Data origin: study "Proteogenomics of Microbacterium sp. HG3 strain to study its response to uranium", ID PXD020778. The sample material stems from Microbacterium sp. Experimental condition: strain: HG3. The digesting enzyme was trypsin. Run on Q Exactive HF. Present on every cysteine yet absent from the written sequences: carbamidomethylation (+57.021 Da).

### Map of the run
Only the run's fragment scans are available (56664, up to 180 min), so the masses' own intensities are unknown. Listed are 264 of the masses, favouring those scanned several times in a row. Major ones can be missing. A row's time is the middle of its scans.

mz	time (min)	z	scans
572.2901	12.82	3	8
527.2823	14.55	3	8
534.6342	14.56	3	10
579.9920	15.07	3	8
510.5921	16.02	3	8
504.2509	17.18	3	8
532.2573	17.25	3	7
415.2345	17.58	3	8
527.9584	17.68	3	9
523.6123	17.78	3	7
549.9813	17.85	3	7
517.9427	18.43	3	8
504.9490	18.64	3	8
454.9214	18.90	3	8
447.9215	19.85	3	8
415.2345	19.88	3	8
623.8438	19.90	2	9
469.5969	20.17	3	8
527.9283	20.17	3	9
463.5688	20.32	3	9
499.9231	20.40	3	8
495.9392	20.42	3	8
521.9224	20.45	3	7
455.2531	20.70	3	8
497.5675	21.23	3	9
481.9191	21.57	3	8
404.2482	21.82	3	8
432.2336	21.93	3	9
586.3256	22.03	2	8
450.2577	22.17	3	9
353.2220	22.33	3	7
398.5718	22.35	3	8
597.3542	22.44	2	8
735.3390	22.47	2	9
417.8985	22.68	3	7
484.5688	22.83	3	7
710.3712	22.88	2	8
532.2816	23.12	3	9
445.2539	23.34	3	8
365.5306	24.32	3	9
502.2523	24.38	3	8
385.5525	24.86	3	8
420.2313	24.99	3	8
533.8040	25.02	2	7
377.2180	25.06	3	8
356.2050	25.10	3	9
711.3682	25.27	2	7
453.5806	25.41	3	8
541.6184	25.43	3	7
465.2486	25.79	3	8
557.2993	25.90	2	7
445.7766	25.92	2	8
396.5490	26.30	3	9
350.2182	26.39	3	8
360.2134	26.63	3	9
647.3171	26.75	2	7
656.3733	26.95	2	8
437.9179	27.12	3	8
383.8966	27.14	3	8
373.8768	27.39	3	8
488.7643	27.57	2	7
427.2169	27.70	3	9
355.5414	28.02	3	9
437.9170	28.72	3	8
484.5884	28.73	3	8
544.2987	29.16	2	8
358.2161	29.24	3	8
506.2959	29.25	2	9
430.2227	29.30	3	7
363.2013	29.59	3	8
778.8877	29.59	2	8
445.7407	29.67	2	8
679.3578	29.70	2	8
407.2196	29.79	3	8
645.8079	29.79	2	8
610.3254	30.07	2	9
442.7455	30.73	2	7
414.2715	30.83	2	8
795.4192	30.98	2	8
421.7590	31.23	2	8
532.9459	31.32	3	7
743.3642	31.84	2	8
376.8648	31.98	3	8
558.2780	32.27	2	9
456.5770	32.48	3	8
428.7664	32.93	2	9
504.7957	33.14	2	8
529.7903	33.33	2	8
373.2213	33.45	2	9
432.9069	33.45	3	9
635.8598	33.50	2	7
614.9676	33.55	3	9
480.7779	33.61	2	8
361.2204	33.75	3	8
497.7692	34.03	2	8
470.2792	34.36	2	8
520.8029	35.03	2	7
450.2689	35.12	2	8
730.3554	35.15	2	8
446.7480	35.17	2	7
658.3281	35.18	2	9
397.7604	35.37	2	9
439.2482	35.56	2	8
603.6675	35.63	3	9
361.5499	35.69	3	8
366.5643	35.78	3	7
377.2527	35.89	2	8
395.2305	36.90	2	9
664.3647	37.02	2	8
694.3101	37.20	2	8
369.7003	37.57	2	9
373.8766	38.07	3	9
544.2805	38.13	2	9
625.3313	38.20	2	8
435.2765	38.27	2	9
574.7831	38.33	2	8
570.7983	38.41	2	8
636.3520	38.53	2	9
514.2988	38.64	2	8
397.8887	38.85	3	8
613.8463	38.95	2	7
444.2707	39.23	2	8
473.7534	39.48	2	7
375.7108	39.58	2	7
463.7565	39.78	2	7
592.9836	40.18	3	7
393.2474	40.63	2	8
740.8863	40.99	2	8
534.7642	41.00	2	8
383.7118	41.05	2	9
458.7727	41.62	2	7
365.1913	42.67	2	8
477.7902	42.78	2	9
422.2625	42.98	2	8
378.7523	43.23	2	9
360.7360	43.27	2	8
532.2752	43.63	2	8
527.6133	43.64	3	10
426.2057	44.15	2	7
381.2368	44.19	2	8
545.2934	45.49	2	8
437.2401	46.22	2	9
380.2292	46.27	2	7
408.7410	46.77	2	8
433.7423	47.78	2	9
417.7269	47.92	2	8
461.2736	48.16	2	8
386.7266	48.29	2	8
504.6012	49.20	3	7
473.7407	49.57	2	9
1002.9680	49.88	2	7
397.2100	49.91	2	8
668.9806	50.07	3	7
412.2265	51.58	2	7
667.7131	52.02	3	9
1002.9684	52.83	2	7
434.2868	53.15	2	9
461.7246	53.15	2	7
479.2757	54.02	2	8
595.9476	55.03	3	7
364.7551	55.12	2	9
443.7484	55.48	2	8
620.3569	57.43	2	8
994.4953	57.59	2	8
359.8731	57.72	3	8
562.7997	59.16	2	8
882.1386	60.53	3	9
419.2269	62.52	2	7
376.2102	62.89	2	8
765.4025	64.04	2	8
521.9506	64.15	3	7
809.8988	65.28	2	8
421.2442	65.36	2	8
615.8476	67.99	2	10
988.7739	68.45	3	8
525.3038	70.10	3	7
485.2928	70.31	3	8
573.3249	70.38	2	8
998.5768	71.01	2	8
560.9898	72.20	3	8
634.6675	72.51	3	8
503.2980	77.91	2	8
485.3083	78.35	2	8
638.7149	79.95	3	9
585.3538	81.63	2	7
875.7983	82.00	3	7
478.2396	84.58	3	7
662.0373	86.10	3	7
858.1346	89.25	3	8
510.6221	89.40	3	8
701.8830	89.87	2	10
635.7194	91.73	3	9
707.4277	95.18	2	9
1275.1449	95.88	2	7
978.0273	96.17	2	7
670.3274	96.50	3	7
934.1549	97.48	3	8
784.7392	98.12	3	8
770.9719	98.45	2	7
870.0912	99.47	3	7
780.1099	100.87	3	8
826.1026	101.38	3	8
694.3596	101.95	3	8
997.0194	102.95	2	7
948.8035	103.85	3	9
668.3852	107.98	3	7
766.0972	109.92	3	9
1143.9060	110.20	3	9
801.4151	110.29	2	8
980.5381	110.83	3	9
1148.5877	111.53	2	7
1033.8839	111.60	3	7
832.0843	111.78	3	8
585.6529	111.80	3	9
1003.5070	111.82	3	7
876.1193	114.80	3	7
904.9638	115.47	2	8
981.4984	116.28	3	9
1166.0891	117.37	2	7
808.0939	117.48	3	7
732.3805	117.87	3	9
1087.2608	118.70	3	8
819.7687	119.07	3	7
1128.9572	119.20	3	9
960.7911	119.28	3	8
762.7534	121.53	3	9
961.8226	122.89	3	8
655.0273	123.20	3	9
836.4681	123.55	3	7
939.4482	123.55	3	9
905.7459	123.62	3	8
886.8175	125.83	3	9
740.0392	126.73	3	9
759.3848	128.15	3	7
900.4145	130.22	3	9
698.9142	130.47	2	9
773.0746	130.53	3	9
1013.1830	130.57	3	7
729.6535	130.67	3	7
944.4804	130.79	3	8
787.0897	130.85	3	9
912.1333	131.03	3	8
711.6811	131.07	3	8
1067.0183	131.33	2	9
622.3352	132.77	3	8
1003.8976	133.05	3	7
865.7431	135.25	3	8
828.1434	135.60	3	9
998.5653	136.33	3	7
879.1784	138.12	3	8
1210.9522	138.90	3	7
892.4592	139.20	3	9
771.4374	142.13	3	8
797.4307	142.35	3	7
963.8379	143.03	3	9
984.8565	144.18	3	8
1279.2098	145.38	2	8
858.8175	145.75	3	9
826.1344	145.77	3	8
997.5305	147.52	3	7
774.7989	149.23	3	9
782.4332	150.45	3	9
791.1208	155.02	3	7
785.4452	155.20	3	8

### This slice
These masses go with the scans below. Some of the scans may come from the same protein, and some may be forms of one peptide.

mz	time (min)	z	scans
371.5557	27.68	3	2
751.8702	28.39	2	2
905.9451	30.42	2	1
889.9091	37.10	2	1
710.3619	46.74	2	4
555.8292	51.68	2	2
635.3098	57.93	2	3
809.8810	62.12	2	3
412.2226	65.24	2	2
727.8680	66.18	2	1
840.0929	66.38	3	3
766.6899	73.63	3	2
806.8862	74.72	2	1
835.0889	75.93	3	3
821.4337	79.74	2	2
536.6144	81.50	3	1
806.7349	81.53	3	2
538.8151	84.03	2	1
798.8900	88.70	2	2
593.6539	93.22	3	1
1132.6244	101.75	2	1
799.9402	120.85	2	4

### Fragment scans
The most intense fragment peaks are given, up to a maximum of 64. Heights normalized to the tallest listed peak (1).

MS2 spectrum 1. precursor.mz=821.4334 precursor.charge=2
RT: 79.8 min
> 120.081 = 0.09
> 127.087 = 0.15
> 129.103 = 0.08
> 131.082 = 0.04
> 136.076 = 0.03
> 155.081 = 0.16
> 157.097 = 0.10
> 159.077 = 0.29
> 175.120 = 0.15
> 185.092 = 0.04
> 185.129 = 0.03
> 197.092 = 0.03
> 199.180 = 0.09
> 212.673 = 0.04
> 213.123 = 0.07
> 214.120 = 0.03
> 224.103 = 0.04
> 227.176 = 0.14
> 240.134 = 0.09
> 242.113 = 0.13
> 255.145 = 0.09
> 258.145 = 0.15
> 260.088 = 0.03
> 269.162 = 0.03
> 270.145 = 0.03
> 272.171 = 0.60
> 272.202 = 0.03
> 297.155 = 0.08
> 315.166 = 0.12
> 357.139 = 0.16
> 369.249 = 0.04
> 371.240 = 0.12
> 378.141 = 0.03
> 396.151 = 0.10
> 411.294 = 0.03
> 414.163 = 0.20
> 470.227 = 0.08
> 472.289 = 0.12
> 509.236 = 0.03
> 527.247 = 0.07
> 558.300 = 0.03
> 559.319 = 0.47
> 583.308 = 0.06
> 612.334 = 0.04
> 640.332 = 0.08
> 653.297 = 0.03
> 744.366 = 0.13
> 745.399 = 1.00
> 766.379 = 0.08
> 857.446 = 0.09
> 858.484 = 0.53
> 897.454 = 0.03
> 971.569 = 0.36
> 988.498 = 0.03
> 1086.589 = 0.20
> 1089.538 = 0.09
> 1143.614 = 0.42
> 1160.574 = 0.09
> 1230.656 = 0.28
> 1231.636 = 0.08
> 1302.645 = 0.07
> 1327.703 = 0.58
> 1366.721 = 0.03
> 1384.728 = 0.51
Assignments:
mz,ion
175.120,y1
272.171,y2
371.240,y3
472.289,y4
559.319,y5
745.399,y6
858.484,y7
971.569,y8
1086.589,y9
1143.614,y10
1230.656,y11
1327.703,y12
1384.728,y13
159.077,b2
258.145,b3
315.166,b4
255.145,y2-NH3
1366.721,y13-H2O
240.134,b3-H2O
297.155,b4-H2O
766.379,b9-H2O
131.082,a2
127.087,int(GP-CO)
129.103,int(GV-CO)
155.081,int(GP)
157.097,int(GV)
185.092,int(PS)
199.180,int(LI-CO)
214.120,int(GVG)
224.103,int(GPS-H2O)
227.176,int(LI)
242.113,int(GPS)
260.088,int(SGD)
357.139,int(PSGD)
470.227,int(PSGDL)
583.308,int(PSGDLI)
Matches:
* TGVGPSGDLIWSTVPR [very strong, 99%]
From: AI-2E family transporter (NMQ05_12150, A0ACD4B3F3, Microbacterium maritypicum)

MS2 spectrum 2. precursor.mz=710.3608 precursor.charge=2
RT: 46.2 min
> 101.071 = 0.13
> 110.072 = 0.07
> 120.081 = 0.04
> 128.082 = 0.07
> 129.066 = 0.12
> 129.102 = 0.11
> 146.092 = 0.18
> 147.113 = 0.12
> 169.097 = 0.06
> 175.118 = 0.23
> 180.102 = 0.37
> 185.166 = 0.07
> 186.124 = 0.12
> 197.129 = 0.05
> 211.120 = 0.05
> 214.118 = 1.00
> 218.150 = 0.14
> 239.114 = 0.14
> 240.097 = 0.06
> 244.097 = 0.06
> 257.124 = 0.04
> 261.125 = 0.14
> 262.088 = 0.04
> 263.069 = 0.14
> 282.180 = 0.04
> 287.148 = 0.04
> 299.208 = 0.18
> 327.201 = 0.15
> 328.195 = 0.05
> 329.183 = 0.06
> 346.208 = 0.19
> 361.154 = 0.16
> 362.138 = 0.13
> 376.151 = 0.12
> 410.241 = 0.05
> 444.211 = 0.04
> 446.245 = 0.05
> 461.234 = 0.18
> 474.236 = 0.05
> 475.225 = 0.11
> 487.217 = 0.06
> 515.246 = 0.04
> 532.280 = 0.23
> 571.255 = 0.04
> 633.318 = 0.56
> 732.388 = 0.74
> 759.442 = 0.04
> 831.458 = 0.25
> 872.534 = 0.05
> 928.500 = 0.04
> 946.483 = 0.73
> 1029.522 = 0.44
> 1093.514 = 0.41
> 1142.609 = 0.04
Assignments:
mz,ion
147.113,y1
218.150,y2
346.208,y3
461.234,y4
633.318,y6
732.388,y7
831.458,y8
946.483,y9
1093.514,y10
214.118,b3
327.201,b4
474.236,b5
129.102,y1-H2O
328.195,y3-H2O
329.183,y3-NH3
444.211,y4-NH3
515.246,y5-NH3
1029.522,y10-CH4SO
1142.609,y11-CH4SO
410.241,b5-CH4SO
571.255,b6-H2O
186.124,a3
299.208,a4
446.245,a5
261.125,int(IM[+15.9949])
263.069,int(M[+15.9949]D)
362.138,int(M[+15.9949]DV)
376.151,int(IM[+15.9949]D)
101.071,imm Q
Matches:
* GGVIM[+15.9949]DVVTADQAK [very strong, 99%]

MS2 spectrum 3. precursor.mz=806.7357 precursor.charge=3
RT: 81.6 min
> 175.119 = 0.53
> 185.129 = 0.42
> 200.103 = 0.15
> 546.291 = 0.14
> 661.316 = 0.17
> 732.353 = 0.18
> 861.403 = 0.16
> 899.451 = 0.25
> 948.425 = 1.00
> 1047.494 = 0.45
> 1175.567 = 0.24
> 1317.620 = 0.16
Assignments:
mz,ion
175.119,y1
546.291,y4
661.316,y5
732.353,y6
861.403,y7
948.425,y8
1047.494,y9
1175.567,y10
1317.620,y12
185.129,b2
899.451,b10-H2O
200.103,int(AQ)
Matches:
* IATSDLGSATIAAAQVSEADELER [strong, 90%]

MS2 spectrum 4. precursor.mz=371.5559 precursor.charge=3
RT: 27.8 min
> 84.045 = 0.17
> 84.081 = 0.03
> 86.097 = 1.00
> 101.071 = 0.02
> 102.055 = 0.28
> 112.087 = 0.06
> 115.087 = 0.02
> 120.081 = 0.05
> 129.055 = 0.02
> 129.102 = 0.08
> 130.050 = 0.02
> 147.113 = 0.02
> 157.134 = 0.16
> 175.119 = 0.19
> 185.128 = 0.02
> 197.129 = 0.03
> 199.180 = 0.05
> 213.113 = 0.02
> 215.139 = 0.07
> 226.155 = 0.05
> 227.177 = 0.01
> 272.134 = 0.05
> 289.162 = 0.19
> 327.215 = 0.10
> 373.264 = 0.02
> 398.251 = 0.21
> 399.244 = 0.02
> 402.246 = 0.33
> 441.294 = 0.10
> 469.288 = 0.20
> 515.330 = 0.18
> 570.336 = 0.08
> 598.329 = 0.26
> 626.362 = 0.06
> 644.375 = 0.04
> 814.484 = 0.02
Assignments:
mz,ion
175.119,y1
289.162,y2
402.246,y3
515.330,y4
644.375,y5
327.215,b3
398.251,b4
469.288,b5
598.329,b6
272.134,y2-NH3
626.362,y5-H2O
441.294,a5
570.336,a6
199.180,int(LL-CO)
227.177,int(LL)
84.045,imm E-H2O
86.097,imm L/I
102.055,imm E
112.087,imm R-NH3
Matches:
* RAVAAELLNR [very strong, 99%]

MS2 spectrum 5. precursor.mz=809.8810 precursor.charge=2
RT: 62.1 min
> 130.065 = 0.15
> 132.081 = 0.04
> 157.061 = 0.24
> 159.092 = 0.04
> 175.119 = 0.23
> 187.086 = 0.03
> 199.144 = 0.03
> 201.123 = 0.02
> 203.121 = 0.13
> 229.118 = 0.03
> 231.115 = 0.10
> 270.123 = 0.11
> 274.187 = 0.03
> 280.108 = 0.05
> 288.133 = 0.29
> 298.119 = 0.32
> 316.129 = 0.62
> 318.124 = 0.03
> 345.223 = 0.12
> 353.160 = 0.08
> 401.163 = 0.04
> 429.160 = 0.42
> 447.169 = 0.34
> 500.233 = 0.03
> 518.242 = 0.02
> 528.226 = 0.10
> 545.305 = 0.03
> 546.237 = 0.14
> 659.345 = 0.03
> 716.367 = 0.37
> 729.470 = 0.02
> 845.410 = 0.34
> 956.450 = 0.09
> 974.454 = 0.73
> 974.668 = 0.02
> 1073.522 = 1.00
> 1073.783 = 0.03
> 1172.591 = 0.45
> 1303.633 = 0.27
Assignments:
mz,ion
175.119,y1
274.187,y2
345.223,y3
545.305,y5
659.345,y6
716.367,y7
845.410,y8
974.454,y9
1073.522,y10
1172.591,y11
1303.633,y12
316.129,b2
447.169,b3
546.237,b4
956.450,y9-H2O
298.119,b2-H2O
429.160,b3-H2O
528.226,b4-H2O
288.133,a2
518.242,a4
199.144,int(VV)
201.123,int(VE-CO)
203.121,int(MV-CO)
229.118,int(VE)
231.115,int(MV)
159.092,imm W
Matches:
* EWMVVEEGNAEAVR [very strong, 99%]
From: Flagellar biosynthesis protein (NMQ05_08390, A0ACD4BAH4, Microbacterium maritypicum)

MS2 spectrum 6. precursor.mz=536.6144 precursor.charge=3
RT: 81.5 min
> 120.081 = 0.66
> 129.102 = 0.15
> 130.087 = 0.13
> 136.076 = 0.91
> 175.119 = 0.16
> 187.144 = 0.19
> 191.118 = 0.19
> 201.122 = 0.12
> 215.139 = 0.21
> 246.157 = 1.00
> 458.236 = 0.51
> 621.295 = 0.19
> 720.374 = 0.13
Assignments:
mz,ion
175.119,y1
246.157,y2
458.236,y4
621.295,y5
720.374,y6
187.144,int(LT-CO)
201.122,int(VT)
215.139,int(LT)
136.076,imm Y
Matches:
* SGLTDVTTLVYPDAR [strong, 90%]
From: Lysophospholipase (NMQ05_15855, A0ACD4BC47, Microbacterium maritypicum)

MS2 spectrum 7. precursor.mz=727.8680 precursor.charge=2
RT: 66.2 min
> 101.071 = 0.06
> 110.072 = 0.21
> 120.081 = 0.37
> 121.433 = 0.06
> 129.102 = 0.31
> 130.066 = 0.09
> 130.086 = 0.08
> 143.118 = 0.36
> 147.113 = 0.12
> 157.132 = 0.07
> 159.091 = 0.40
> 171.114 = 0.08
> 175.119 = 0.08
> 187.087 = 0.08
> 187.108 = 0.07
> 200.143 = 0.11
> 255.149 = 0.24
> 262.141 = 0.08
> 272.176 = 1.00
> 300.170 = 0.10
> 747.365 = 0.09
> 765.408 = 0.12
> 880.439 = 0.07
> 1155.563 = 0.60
Assignments:
mz,ion
147.113,y1
262.141,y2
765.408,y6
880.439,y7
1155.563,y9
300.170,b2
129.102,y1-H2O
130.086,y1-NH3
272.176,a2
101.071,imm Q
120.081,imm F
159.091,imm W
Matches:
* WIFQDKVEFDK [very strong, 99%]
From: Flagellar biosynthesis protein (NMQ05_08390, A0ACD4BAH4, Microbacterium maritypicum)

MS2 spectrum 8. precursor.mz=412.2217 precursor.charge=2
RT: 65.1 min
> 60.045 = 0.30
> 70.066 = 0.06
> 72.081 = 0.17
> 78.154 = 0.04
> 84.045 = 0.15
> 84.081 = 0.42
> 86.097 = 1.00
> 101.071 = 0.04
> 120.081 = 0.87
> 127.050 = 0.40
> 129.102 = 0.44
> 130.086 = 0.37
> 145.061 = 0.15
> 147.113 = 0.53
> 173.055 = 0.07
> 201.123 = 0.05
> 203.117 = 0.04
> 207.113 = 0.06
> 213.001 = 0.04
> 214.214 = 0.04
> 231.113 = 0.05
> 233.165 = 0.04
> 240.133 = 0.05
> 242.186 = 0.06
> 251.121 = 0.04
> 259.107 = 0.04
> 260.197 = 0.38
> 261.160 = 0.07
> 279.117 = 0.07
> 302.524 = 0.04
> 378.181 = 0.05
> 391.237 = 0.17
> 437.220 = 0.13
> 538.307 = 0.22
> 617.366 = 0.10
Assignments:
mz,ion
147.113,y1
260.197,y2
391.237,y3
538.307,y4
173.055,b2
129.102,y1-H2O
130.086,y1-NH3
242.186,y2-H2O
145.061,a2
233.165,int(LF-CO)
251.121,int(FM-CO)
261.160,int(LF)
279.117,int(FM)
84.081,imm K-NH3
86.097,imm L/I
120.081,imm F
Matches:
* GDLFMLK [very strong, 99%]
From: Transcriptional repressor LexA (lexA, A0ACD4BA05, Microbacterium maritypicum)

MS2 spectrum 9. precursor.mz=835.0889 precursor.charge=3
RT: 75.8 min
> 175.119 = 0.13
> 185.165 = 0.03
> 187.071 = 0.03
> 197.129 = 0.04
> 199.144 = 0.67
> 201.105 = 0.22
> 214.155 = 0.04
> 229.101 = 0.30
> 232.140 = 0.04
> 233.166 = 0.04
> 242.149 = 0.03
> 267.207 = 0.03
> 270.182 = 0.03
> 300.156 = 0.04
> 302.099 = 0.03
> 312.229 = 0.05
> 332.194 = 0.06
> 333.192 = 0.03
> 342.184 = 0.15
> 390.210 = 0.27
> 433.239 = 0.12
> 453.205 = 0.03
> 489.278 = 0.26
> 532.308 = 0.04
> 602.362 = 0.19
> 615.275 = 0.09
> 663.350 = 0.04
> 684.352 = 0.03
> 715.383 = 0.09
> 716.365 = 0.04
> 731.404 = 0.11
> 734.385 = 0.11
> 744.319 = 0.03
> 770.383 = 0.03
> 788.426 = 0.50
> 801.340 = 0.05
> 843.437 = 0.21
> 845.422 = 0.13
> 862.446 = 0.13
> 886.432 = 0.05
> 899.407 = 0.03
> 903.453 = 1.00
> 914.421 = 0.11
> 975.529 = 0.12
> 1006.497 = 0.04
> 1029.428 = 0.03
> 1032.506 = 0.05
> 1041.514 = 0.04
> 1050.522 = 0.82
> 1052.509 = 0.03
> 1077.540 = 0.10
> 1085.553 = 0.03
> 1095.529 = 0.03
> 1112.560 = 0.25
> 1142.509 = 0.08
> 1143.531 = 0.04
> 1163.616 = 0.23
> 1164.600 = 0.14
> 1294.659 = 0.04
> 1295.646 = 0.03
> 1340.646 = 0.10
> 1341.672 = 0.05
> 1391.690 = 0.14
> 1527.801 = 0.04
Assignments:
mz,ion
175.119,y1
232.140,y2
333.192,y3
390.210,y4
489.278,y5
602.362,y6
731.404,y7
788.426,y8
903.453,y9
1050.522,y10
1163.616,y11
1294.659,y12
1391.690,y13
199.144,b2
312.229,b3
684.352,b7
1041.514,b10
1112.560,b11
1340.646,b13
886.432,y9-NH3
1032.506,y10-H2O
1095.529,b11-NH3
187.071,int(GE)
201.105,int(PM-CO)
229.101,int(PM)
270.182,int(VIG)
300.156,int(IGE)
302.099,int(N[+0.9840]GE)
342.184,int(PML)
Matches:
* VVIGEGEKDNAPMLFN[+0.9840]GEIVGTGR [very strong, 99%]

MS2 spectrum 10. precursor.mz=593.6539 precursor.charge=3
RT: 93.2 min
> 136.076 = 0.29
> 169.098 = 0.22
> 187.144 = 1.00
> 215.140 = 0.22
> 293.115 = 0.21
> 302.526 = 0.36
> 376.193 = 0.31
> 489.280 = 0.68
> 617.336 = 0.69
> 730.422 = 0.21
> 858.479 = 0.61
Assignments:
mz,ion
376.193,y3
489.280,y4
617.336,y5
730.422,y6
858.479,y8
215.140,b2
187.144,a2
169.098,int(PA)
293.115,int(YE)
136.076,imm Y
Matches:
* TLYEPAVFGALQLSNR [strong, 90%]

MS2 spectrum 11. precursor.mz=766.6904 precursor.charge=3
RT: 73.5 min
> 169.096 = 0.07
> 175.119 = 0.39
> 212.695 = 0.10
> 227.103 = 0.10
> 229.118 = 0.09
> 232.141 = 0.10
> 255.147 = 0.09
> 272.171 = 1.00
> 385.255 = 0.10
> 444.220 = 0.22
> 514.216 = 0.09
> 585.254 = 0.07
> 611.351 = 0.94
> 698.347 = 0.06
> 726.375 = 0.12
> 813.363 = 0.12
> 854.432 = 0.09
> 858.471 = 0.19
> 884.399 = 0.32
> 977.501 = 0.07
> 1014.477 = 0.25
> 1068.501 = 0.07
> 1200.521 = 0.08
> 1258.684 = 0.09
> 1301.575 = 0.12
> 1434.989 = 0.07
Assignments:
mz,ion
175.119,y1
272.171,y2
385.255,y3
611.351,y5
726.375,y6
854.432,y7
1014.477,y8
1200.521,y10
1301.575,y11
169.096,b2
585.254,b6
698.347,b7
813.363,b8
884.399,b9
255.147,y2-NH3
227.103,int(PE)
229.118,int(DI)
514.216,int(PTEAD)
Matches:
* APTEADIDAITDACQDPEIPR [very strong, 99%]

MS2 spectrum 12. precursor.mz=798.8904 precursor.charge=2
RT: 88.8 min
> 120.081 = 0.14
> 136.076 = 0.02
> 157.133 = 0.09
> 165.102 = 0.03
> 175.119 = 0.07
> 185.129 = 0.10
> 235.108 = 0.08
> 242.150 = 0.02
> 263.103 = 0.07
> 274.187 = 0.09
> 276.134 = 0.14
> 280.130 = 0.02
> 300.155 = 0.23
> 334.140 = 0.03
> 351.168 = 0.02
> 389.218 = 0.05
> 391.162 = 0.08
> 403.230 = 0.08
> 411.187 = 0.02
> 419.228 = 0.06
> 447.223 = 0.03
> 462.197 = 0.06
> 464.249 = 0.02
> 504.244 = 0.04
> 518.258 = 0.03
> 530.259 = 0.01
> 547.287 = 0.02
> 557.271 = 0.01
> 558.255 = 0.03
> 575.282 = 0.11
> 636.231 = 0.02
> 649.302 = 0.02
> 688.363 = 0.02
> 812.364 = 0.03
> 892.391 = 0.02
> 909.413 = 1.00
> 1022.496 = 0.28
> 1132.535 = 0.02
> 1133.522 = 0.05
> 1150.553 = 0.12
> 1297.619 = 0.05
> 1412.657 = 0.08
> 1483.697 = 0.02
Assignments:
mz,ion
175.119,y1
274.187,y2
403.230,y3
518.258,y4
649.302,y5
812.364,y6
909.413,y7
1022.496,y8
1150.553,y9
1297.619,y10
1412.657,y11
1483.697,y12
185.129,b2
300.155,b3
447.223,b4
575.282,b5
688.363,b6
892.391,y7-NH3
1132.535,y9-H2O
1133.522,y9-NH3
557.271,b5-H2O
558.255,b5-NH3
157.133,a2
419.228,a4
547.287,a5
235.108,int(DF-CO)
242.150,int(QL)
263.103,int(DF)
276.134,int(FQ)
334.140,int(ADF)
389.218,int(FQL)
391.162,int(DFQ)
462.197,int(ADFQ)
504.244,int(DFQL)
636.231,int(PYMDE)
120.081,imm F
136.076,imm Y
Matches:
* IADFQLPYMDEVR [very strong, 99%]
From: a variant or close relative of Flagellar biosynthesis protein (NMQ05_08390, A0ACD4BAH4, Microbacterium maritypicum)

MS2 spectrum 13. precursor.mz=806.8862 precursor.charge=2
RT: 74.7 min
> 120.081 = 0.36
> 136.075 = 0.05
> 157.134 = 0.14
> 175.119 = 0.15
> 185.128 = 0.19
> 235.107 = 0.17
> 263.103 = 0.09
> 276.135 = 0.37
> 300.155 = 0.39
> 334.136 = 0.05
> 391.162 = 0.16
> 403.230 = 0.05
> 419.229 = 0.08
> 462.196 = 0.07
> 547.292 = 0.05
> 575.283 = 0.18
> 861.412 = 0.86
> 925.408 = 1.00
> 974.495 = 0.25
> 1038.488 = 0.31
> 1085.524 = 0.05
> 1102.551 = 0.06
Relative to scan 12, the neutral mass is about 15.99 Da heavier. Shared peaks include that scan's b2, b3, b5, y1 and y3. Moved by the same mass: scan 12's y7 to 925.408, y8 to 1038.488.
Assignments:
mz,ion
175.119,y1
403.230,y3
925.408,y7
1038.488,y8
185.128,b2
300.155,b3
575.283,b5
861.412,y7-CH4SO
974.495,y8-CH4SO
1102.551,y9-CH4SO
157.134,a2
235.107,int(DF-CO)
263.103,int(DF)
276.135,int(FQ)
391.162,int(DFQ)
462.196,int(ADFQ)
120.081,imm F
136.075,imm Y
Matches:
* IADFQLPYM[+15.9949]DEVR [very strong, 99%]
From: a variant or close relative of Flagellar biosynthesis protein (NMQ05_08390, A0ACD4BAH4, Microbacterium maritypicum)

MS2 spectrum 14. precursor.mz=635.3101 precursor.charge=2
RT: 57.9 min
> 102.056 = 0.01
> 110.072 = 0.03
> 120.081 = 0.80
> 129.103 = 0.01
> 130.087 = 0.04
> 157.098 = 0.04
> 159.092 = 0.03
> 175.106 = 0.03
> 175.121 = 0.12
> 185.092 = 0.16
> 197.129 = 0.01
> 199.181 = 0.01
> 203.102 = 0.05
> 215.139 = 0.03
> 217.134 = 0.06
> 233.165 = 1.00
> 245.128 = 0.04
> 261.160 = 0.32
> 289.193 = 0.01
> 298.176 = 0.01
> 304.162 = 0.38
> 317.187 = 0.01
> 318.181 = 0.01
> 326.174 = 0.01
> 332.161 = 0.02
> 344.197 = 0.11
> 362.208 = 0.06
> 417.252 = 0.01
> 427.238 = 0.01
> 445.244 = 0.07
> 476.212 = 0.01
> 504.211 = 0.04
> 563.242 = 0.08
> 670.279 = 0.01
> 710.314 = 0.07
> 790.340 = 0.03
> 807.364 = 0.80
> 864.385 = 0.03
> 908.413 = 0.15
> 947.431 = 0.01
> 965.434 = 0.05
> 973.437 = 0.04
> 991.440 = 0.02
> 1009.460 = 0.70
Assignments:
mz,ion
175.121,y1
304.162,y2
476.212,y4
563.242,y5
710.314,y6
807.364,y7
908.413,y8
1009.460,y9
261.160,b2
362.208,b3
790.340,y7-NH3
991.440,y9-H2O
344.197,b3-H2O
445.244,b4-H2O
233.165,a2
185.092,int(TT-H2O)
197.129,int(IT-H2O)
203.102,int(TT)
215.139,int(IT)
217.134,int(PF-CO)
245.128,int(PF)
332.161,int(PFS)
504.211,int(PFSGD)
102.056,imm E
120.081,imm F
Matches:
* FITTPFSGDER [very strong, 99%]

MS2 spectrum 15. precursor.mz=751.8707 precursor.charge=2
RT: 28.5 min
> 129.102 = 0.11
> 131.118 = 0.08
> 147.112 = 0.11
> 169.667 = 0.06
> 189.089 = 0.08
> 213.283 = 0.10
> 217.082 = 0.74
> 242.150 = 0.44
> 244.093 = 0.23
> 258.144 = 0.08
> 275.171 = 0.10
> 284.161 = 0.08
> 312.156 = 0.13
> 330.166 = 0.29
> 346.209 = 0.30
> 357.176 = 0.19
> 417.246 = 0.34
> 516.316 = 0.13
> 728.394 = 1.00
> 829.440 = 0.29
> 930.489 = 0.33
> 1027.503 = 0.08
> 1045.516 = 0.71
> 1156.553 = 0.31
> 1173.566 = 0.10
Assignments:
mz,ion
147.112,y1
275.171,y2
346.209,y3
417.246,y4
516.316,y5
728.394,y7
829.440,y8
930.489,y9
1045.516,y10
1173.566,y11
217.082,b2
330.166,b3
129.102,y1-H2O
258.144,y2-NH3
1027.503,y10-H2O
1156.553,y11-NH3
312.156,b3-H2O
189.089,a2
242.150,int(IQ)
244.093,int(QD)
357.176,int(DIQ)
Matches:
* TDIQDTTPDVAAQK [very strong, 99%]

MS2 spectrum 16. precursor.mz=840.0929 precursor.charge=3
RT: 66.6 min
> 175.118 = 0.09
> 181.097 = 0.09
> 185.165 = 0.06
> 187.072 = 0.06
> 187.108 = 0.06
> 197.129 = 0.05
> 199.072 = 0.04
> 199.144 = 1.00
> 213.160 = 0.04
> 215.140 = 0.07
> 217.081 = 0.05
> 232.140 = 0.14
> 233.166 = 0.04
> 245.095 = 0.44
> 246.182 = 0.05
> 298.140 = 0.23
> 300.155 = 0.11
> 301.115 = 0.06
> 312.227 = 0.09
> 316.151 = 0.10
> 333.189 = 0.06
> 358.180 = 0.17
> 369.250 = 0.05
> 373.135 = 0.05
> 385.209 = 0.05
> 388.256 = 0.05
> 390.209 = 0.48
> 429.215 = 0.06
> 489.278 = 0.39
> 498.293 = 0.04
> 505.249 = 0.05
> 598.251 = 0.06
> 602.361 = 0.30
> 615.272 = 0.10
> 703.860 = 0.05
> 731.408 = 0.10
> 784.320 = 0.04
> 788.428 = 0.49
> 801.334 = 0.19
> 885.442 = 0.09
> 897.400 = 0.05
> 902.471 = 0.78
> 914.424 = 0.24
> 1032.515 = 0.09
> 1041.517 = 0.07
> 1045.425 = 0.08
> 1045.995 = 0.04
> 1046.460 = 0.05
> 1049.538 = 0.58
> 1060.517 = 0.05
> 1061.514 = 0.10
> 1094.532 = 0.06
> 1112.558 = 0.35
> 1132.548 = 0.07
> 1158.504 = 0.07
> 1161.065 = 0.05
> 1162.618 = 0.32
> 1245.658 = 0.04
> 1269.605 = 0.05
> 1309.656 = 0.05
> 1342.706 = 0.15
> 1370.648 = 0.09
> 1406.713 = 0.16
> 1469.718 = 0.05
Relative to scan 9, this peptide measures about 15.01 Da heavier. Recurring here: that scan's y1, y2, y3, y4, y5, y6, y7 and y8. Shifted by that mass: that scan's y12 to 1309.656, y13 to 1406.713.
Assignments:
mz,ion
175.118,y1
232.140,y2
333.189,y3
390.209,y4
489.278,y5
602.361,y6
731.408,y7
788.428,y8
902.471,y9
1049.538,y10
1162.618,y11
1309.656,y12
1406.713,y13
703.860,y13++
199.144,b2
312.227,b3
369.250,b4
498.293,b5
1041.517,b10
1112.558,b11
1469.718,b14
885.442,y9-NH3
1032.515,y10-NH3
1245.658,y12-CH4SO
1342.706,y13-CH4SO
1094.532,b11-H2O
185.165,int(VI-CO)
187.072,int(GE)
213.160,int(VI)
245.095,int(PM[+15.9949])
300.155,int(IGE)
301.115,int(DNA)
358.180,int(PM[+15.9949]L)
373.135,int(GEGE)
429.215,int(APM[+15.9949]L)
505.249,int(PM[+15.9949]LF)
Matches:
* VVIGEGEKDNAPM[+15.9949]LFNGEIVGTGR [very strong, 99%]
Probably mixed in: VSEITYGNWVTHASQVEDDAAVK (3+), giving b2 187.108, y2 246.182, b3 316.151, y4 388.256, y10 1061.514, y11 1132.548, y12 1269.605, y13 1370.648

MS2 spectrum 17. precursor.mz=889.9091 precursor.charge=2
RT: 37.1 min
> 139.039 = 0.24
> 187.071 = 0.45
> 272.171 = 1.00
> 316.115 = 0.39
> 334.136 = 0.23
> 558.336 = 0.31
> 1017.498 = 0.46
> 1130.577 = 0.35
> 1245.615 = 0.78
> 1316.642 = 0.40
Assignments:
mz,ion
272.171,y2
558.336,y5
1017.498,y9
1130.577,y10
1245.615,y11
1316.642,y12
187.071,b2
316.115,b3
Matches:
* ADEFADLESQDTGKPR [strong, 90%]

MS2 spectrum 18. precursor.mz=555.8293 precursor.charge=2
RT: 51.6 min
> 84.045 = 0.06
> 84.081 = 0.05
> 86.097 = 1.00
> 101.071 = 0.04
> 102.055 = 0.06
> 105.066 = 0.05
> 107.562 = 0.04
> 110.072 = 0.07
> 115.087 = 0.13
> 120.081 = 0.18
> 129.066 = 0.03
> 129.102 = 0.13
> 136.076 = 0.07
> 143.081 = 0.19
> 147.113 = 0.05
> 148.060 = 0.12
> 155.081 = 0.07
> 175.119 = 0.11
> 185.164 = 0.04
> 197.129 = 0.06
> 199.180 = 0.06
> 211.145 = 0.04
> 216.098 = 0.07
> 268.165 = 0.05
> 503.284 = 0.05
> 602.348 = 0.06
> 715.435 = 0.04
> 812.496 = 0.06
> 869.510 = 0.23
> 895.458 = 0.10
Assignments:
mz,ion
147.113,y1
503.284,y4
602.348,y5
715.435,y6
869.510,y8
143.081,b2
129.102,y1-H2O
115.087,a2
155.081,int(GP)
211.145,int(PL)
268.165,int(GPL)
84.045,imm Q-NH3
84.081,imm K-NH3
86.097,imm L/I
101.071,imm Q
Matches:
* AAVGPLVDQLK [very strong, 99%]
From: Di-and tripeptidase (MLI01_11880, A0A4Y4B8S7, Microbacterium maritypicum)

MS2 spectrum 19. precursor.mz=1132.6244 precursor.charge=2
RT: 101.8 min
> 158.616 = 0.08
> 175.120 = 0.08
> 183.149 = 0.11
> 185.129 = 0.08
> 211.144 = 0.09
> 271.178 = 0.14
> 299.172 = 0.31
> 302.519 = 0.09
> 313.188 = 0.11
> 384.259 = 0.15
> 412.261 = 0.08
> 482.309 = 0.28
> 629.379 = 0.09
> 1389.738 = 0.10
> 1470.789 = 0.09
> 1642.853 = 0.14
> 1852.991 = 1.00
Assignments:
mz,ion
175.120,y1
482.309,y4
629.379,y5
1642.853,y14
1852.991,y16
185.129,b2
313.188,b4
412.261,b5
384.259,a5
183.149,int(PI-CO)
211.144,int(PI)
299.172,int(AAGV)
Matches:
* IAAGVPITADQQVEEIFPLPR [strong, 90%]
From: Transcriptional repressor LexA (lexA, A0ACD4BA05, Microbacterium maritypicum)

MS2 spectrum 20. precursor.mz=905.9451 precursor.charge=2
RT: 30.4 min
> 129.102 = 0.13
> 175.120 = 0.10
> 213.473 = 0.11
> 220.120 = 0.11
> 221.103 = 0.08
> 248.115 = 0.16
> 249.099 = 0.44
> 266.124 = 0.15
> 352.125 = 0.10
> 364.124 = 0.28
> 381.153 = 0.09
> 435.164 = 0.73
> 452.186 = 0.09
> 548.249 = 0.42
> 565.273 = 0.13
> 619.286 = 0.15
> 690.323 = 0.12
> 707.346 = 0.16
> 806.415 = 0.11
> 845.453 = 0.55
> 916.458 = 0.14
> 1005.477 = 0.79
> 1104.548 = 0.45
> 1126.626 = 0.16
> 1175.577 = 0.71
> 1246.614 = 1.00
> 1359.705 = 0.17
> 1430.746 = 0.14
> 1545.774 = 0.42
Assignments:
mz,ion
175.120,y1
845.453,y8
1005.477,y9
1104.548,y10
1175.577,y11
1246.614,y12
1359.705,y13
1430.746,y14
1545.774,y15
266.124,b2
381.153,b3
452.186,b4
565.273,b5
707.346,b7
806.415,b8
248.115,b2-H2O
249.099,b2-NH3
364.124,b3-NH3
435.164,b4-NH3
548.249,b5-NH3
619.286,b6-NH3
690.323,b7-NH3
Matches:
* QHDALAAVCPGTVNTTR [very strong, 99%]
From: Flagellar biosynthesis protein (NMQ05_08390, A0ACD4BAH4, Microbacterium maritypicum)

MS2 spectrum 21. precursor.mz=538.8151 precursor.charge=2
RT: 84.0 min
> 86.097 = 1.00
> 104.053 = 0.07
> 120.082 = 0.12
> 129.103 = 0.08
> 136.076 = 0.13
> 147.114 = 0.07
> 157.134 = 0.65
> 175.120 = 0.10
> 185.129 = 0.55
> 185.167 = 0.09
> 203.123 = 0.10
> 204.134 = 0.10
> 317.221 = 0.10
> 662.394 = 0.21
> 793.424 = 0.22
Assignments:
mz,ion
147.114,y1
204.134,y2
317.221,y3
662.394,y6
793.424,y7
185.129,b2
129.103,y1-H2O
157.134,a2
86.097,imm L/I
104.053,imm M
Matches:
* ALVMTLMLGK [very strong, 99%]
From: Di-and tripeptidase (MLI01_11880, A0A4Y4B8S7, Microbacterium maritypicum)

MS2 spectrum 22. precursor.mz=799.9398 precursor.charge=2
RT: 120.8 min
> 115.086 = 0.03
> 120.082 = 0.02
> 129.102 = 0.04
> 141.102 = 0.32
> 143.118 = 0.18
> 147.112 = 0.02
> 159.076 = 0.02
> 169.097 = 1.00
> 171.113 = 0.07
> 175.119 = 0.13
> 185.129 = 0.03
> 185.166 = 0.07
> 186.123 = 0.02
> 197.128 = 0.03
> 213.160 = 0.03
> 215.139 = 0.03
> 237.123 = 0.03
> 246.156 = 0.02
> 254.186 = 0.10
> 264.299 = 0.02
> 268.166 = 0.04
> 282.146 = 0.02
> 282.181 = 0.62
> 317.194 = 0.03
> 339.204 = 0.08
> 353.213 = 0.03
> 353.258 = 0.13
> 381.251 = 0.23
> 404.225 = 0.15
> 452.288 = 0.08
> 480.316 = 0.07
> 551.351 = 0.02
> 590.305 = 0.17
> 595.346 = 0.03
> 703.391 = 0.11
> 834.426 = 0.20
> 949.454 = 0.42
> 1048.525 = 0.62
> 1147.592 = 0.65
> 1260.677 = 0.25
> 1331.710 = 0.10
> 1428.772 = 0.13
Assignments:
mz,ion
175.119,y1
246.156,y2
317.194,y3
404.225,y4
590.305,y5
703.391,y6
834.426,y7
949.454,y8
1048.525,y9
1147.592,y10
1260.677,y11
1331.710,y12
1428.772,y13
171.113,b2
268.166,b3
339.204,b4
452.288,b5
551.351,b6
143.118,a2
141.102,int(PA-CO)
159.076,int(SA)
169.097,int(PA)
185.129,int(AI)
185.166,int(IV-CO)
197.128,int(VP)
213.160,int(IV)
282.181,int(PAI)
381.251,int(VPAI)
480.316,int(PAIVV)
595.346,int(PAIVVD)
Matches:
* AVPAIVVDMLWSAAR [very strong, 99%]
From: Flagellar biosynthesis protein (NMQ05_08390, A0ACD4BAH4, Microbacterium maritypicum)

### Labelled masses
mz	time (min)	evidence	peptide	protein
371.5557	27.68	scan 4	RAVAAELLNR	-
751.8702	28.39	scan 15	TDIQDTTPDVAAQK	-
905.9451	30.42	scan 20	QHDALAAVCPGTVNTTR	Flagellar biosynthesis protein (A0ACD4BAH4)
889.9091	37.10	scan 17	ADEFADLESQDTGKPR	-
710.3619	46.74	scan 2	GGVIM[+15.9949]DVVTADQAK	-
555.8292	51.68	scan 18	AAVGPLVDQLK	Di-and tripeptidase (A0A4Y4B8S7)
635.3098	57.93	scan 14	FITTPFSGDER	-
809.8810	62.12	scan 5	EWMVVEEGNAEAVR	Flagellar biosynthesis protein (A0ACD4BAH4)
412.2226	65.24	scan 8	GDLFMLK	lexA
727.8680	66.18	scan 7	WIFQDKVEFDK	Flagellar biosynthesis protein (A0ACD4BAH4)
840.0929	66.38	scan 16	VVIGEGEKDNAPM[+15.9949]LFNGEIVGTGR	-
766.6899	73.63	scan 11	APTEADIDAITDACQDPEIPR	-
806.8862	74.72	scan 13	IADFQLPYM[+15.9949]DEVR	a variant or close relative of Flagellar biosynthesis protein (A0ACD4BAH4)
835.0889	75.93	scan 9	VVIGEGEKDNAPMLFN[+0.9840]GEIVGTGR	-
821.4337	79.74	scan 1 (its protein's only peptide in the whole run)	TGVGPSGDLIWSTVPR	AI-2E family transporter (A0ACD4B3F3) (rests on one peptide)
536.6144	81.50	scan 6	SGLTDVTTLVYPDAR	Lysophospholipase (A0ACD4BC47)
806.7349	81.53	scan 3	IATSDLGSATIAAAQVSEADELER	-
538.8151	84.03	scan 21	ALVMTLMLGK	Di-and tripeptidase (A0A4Y4B8S7)
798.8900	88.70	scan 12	IADFQLPYMDEVR	a variant or close relative of Flagellar biosynthesis protein (A0ACD4BAH4)
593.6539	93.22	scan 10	TLYEPAVFGALQLSNR	-
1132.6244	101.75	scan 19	IAAGVPITADQQVEEIFPLPR	lexA
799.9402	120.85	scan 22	AVPAIVVDMLWSAAR	Flagellar biosynthesis protein (A0ACD4BAH4)

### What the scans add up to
- Scans 5, 7, 12, 13, 20 and 22: 5 peptides of Flagellar biosynthesis protein (NMQ05_08390, A0ACD4BAH4, Microbacterium maritypicum) or of its close relatives.
- Scans 8 and 19: 2 peptides of Transcriptional repressor LexA (lexA, A0ACD4BA05, Microbacterium maritypicum). These scans cover residues 115-135 and 141-147 of its 228 residues.
- Scans 18 and 21: 2 peptides of Di-and tripeptidase (MLI01_11880, A0A4Y4B8S7, Microbacterium maritypicum). These scans cover residues 137-146 and 181-191 of its 312 residues.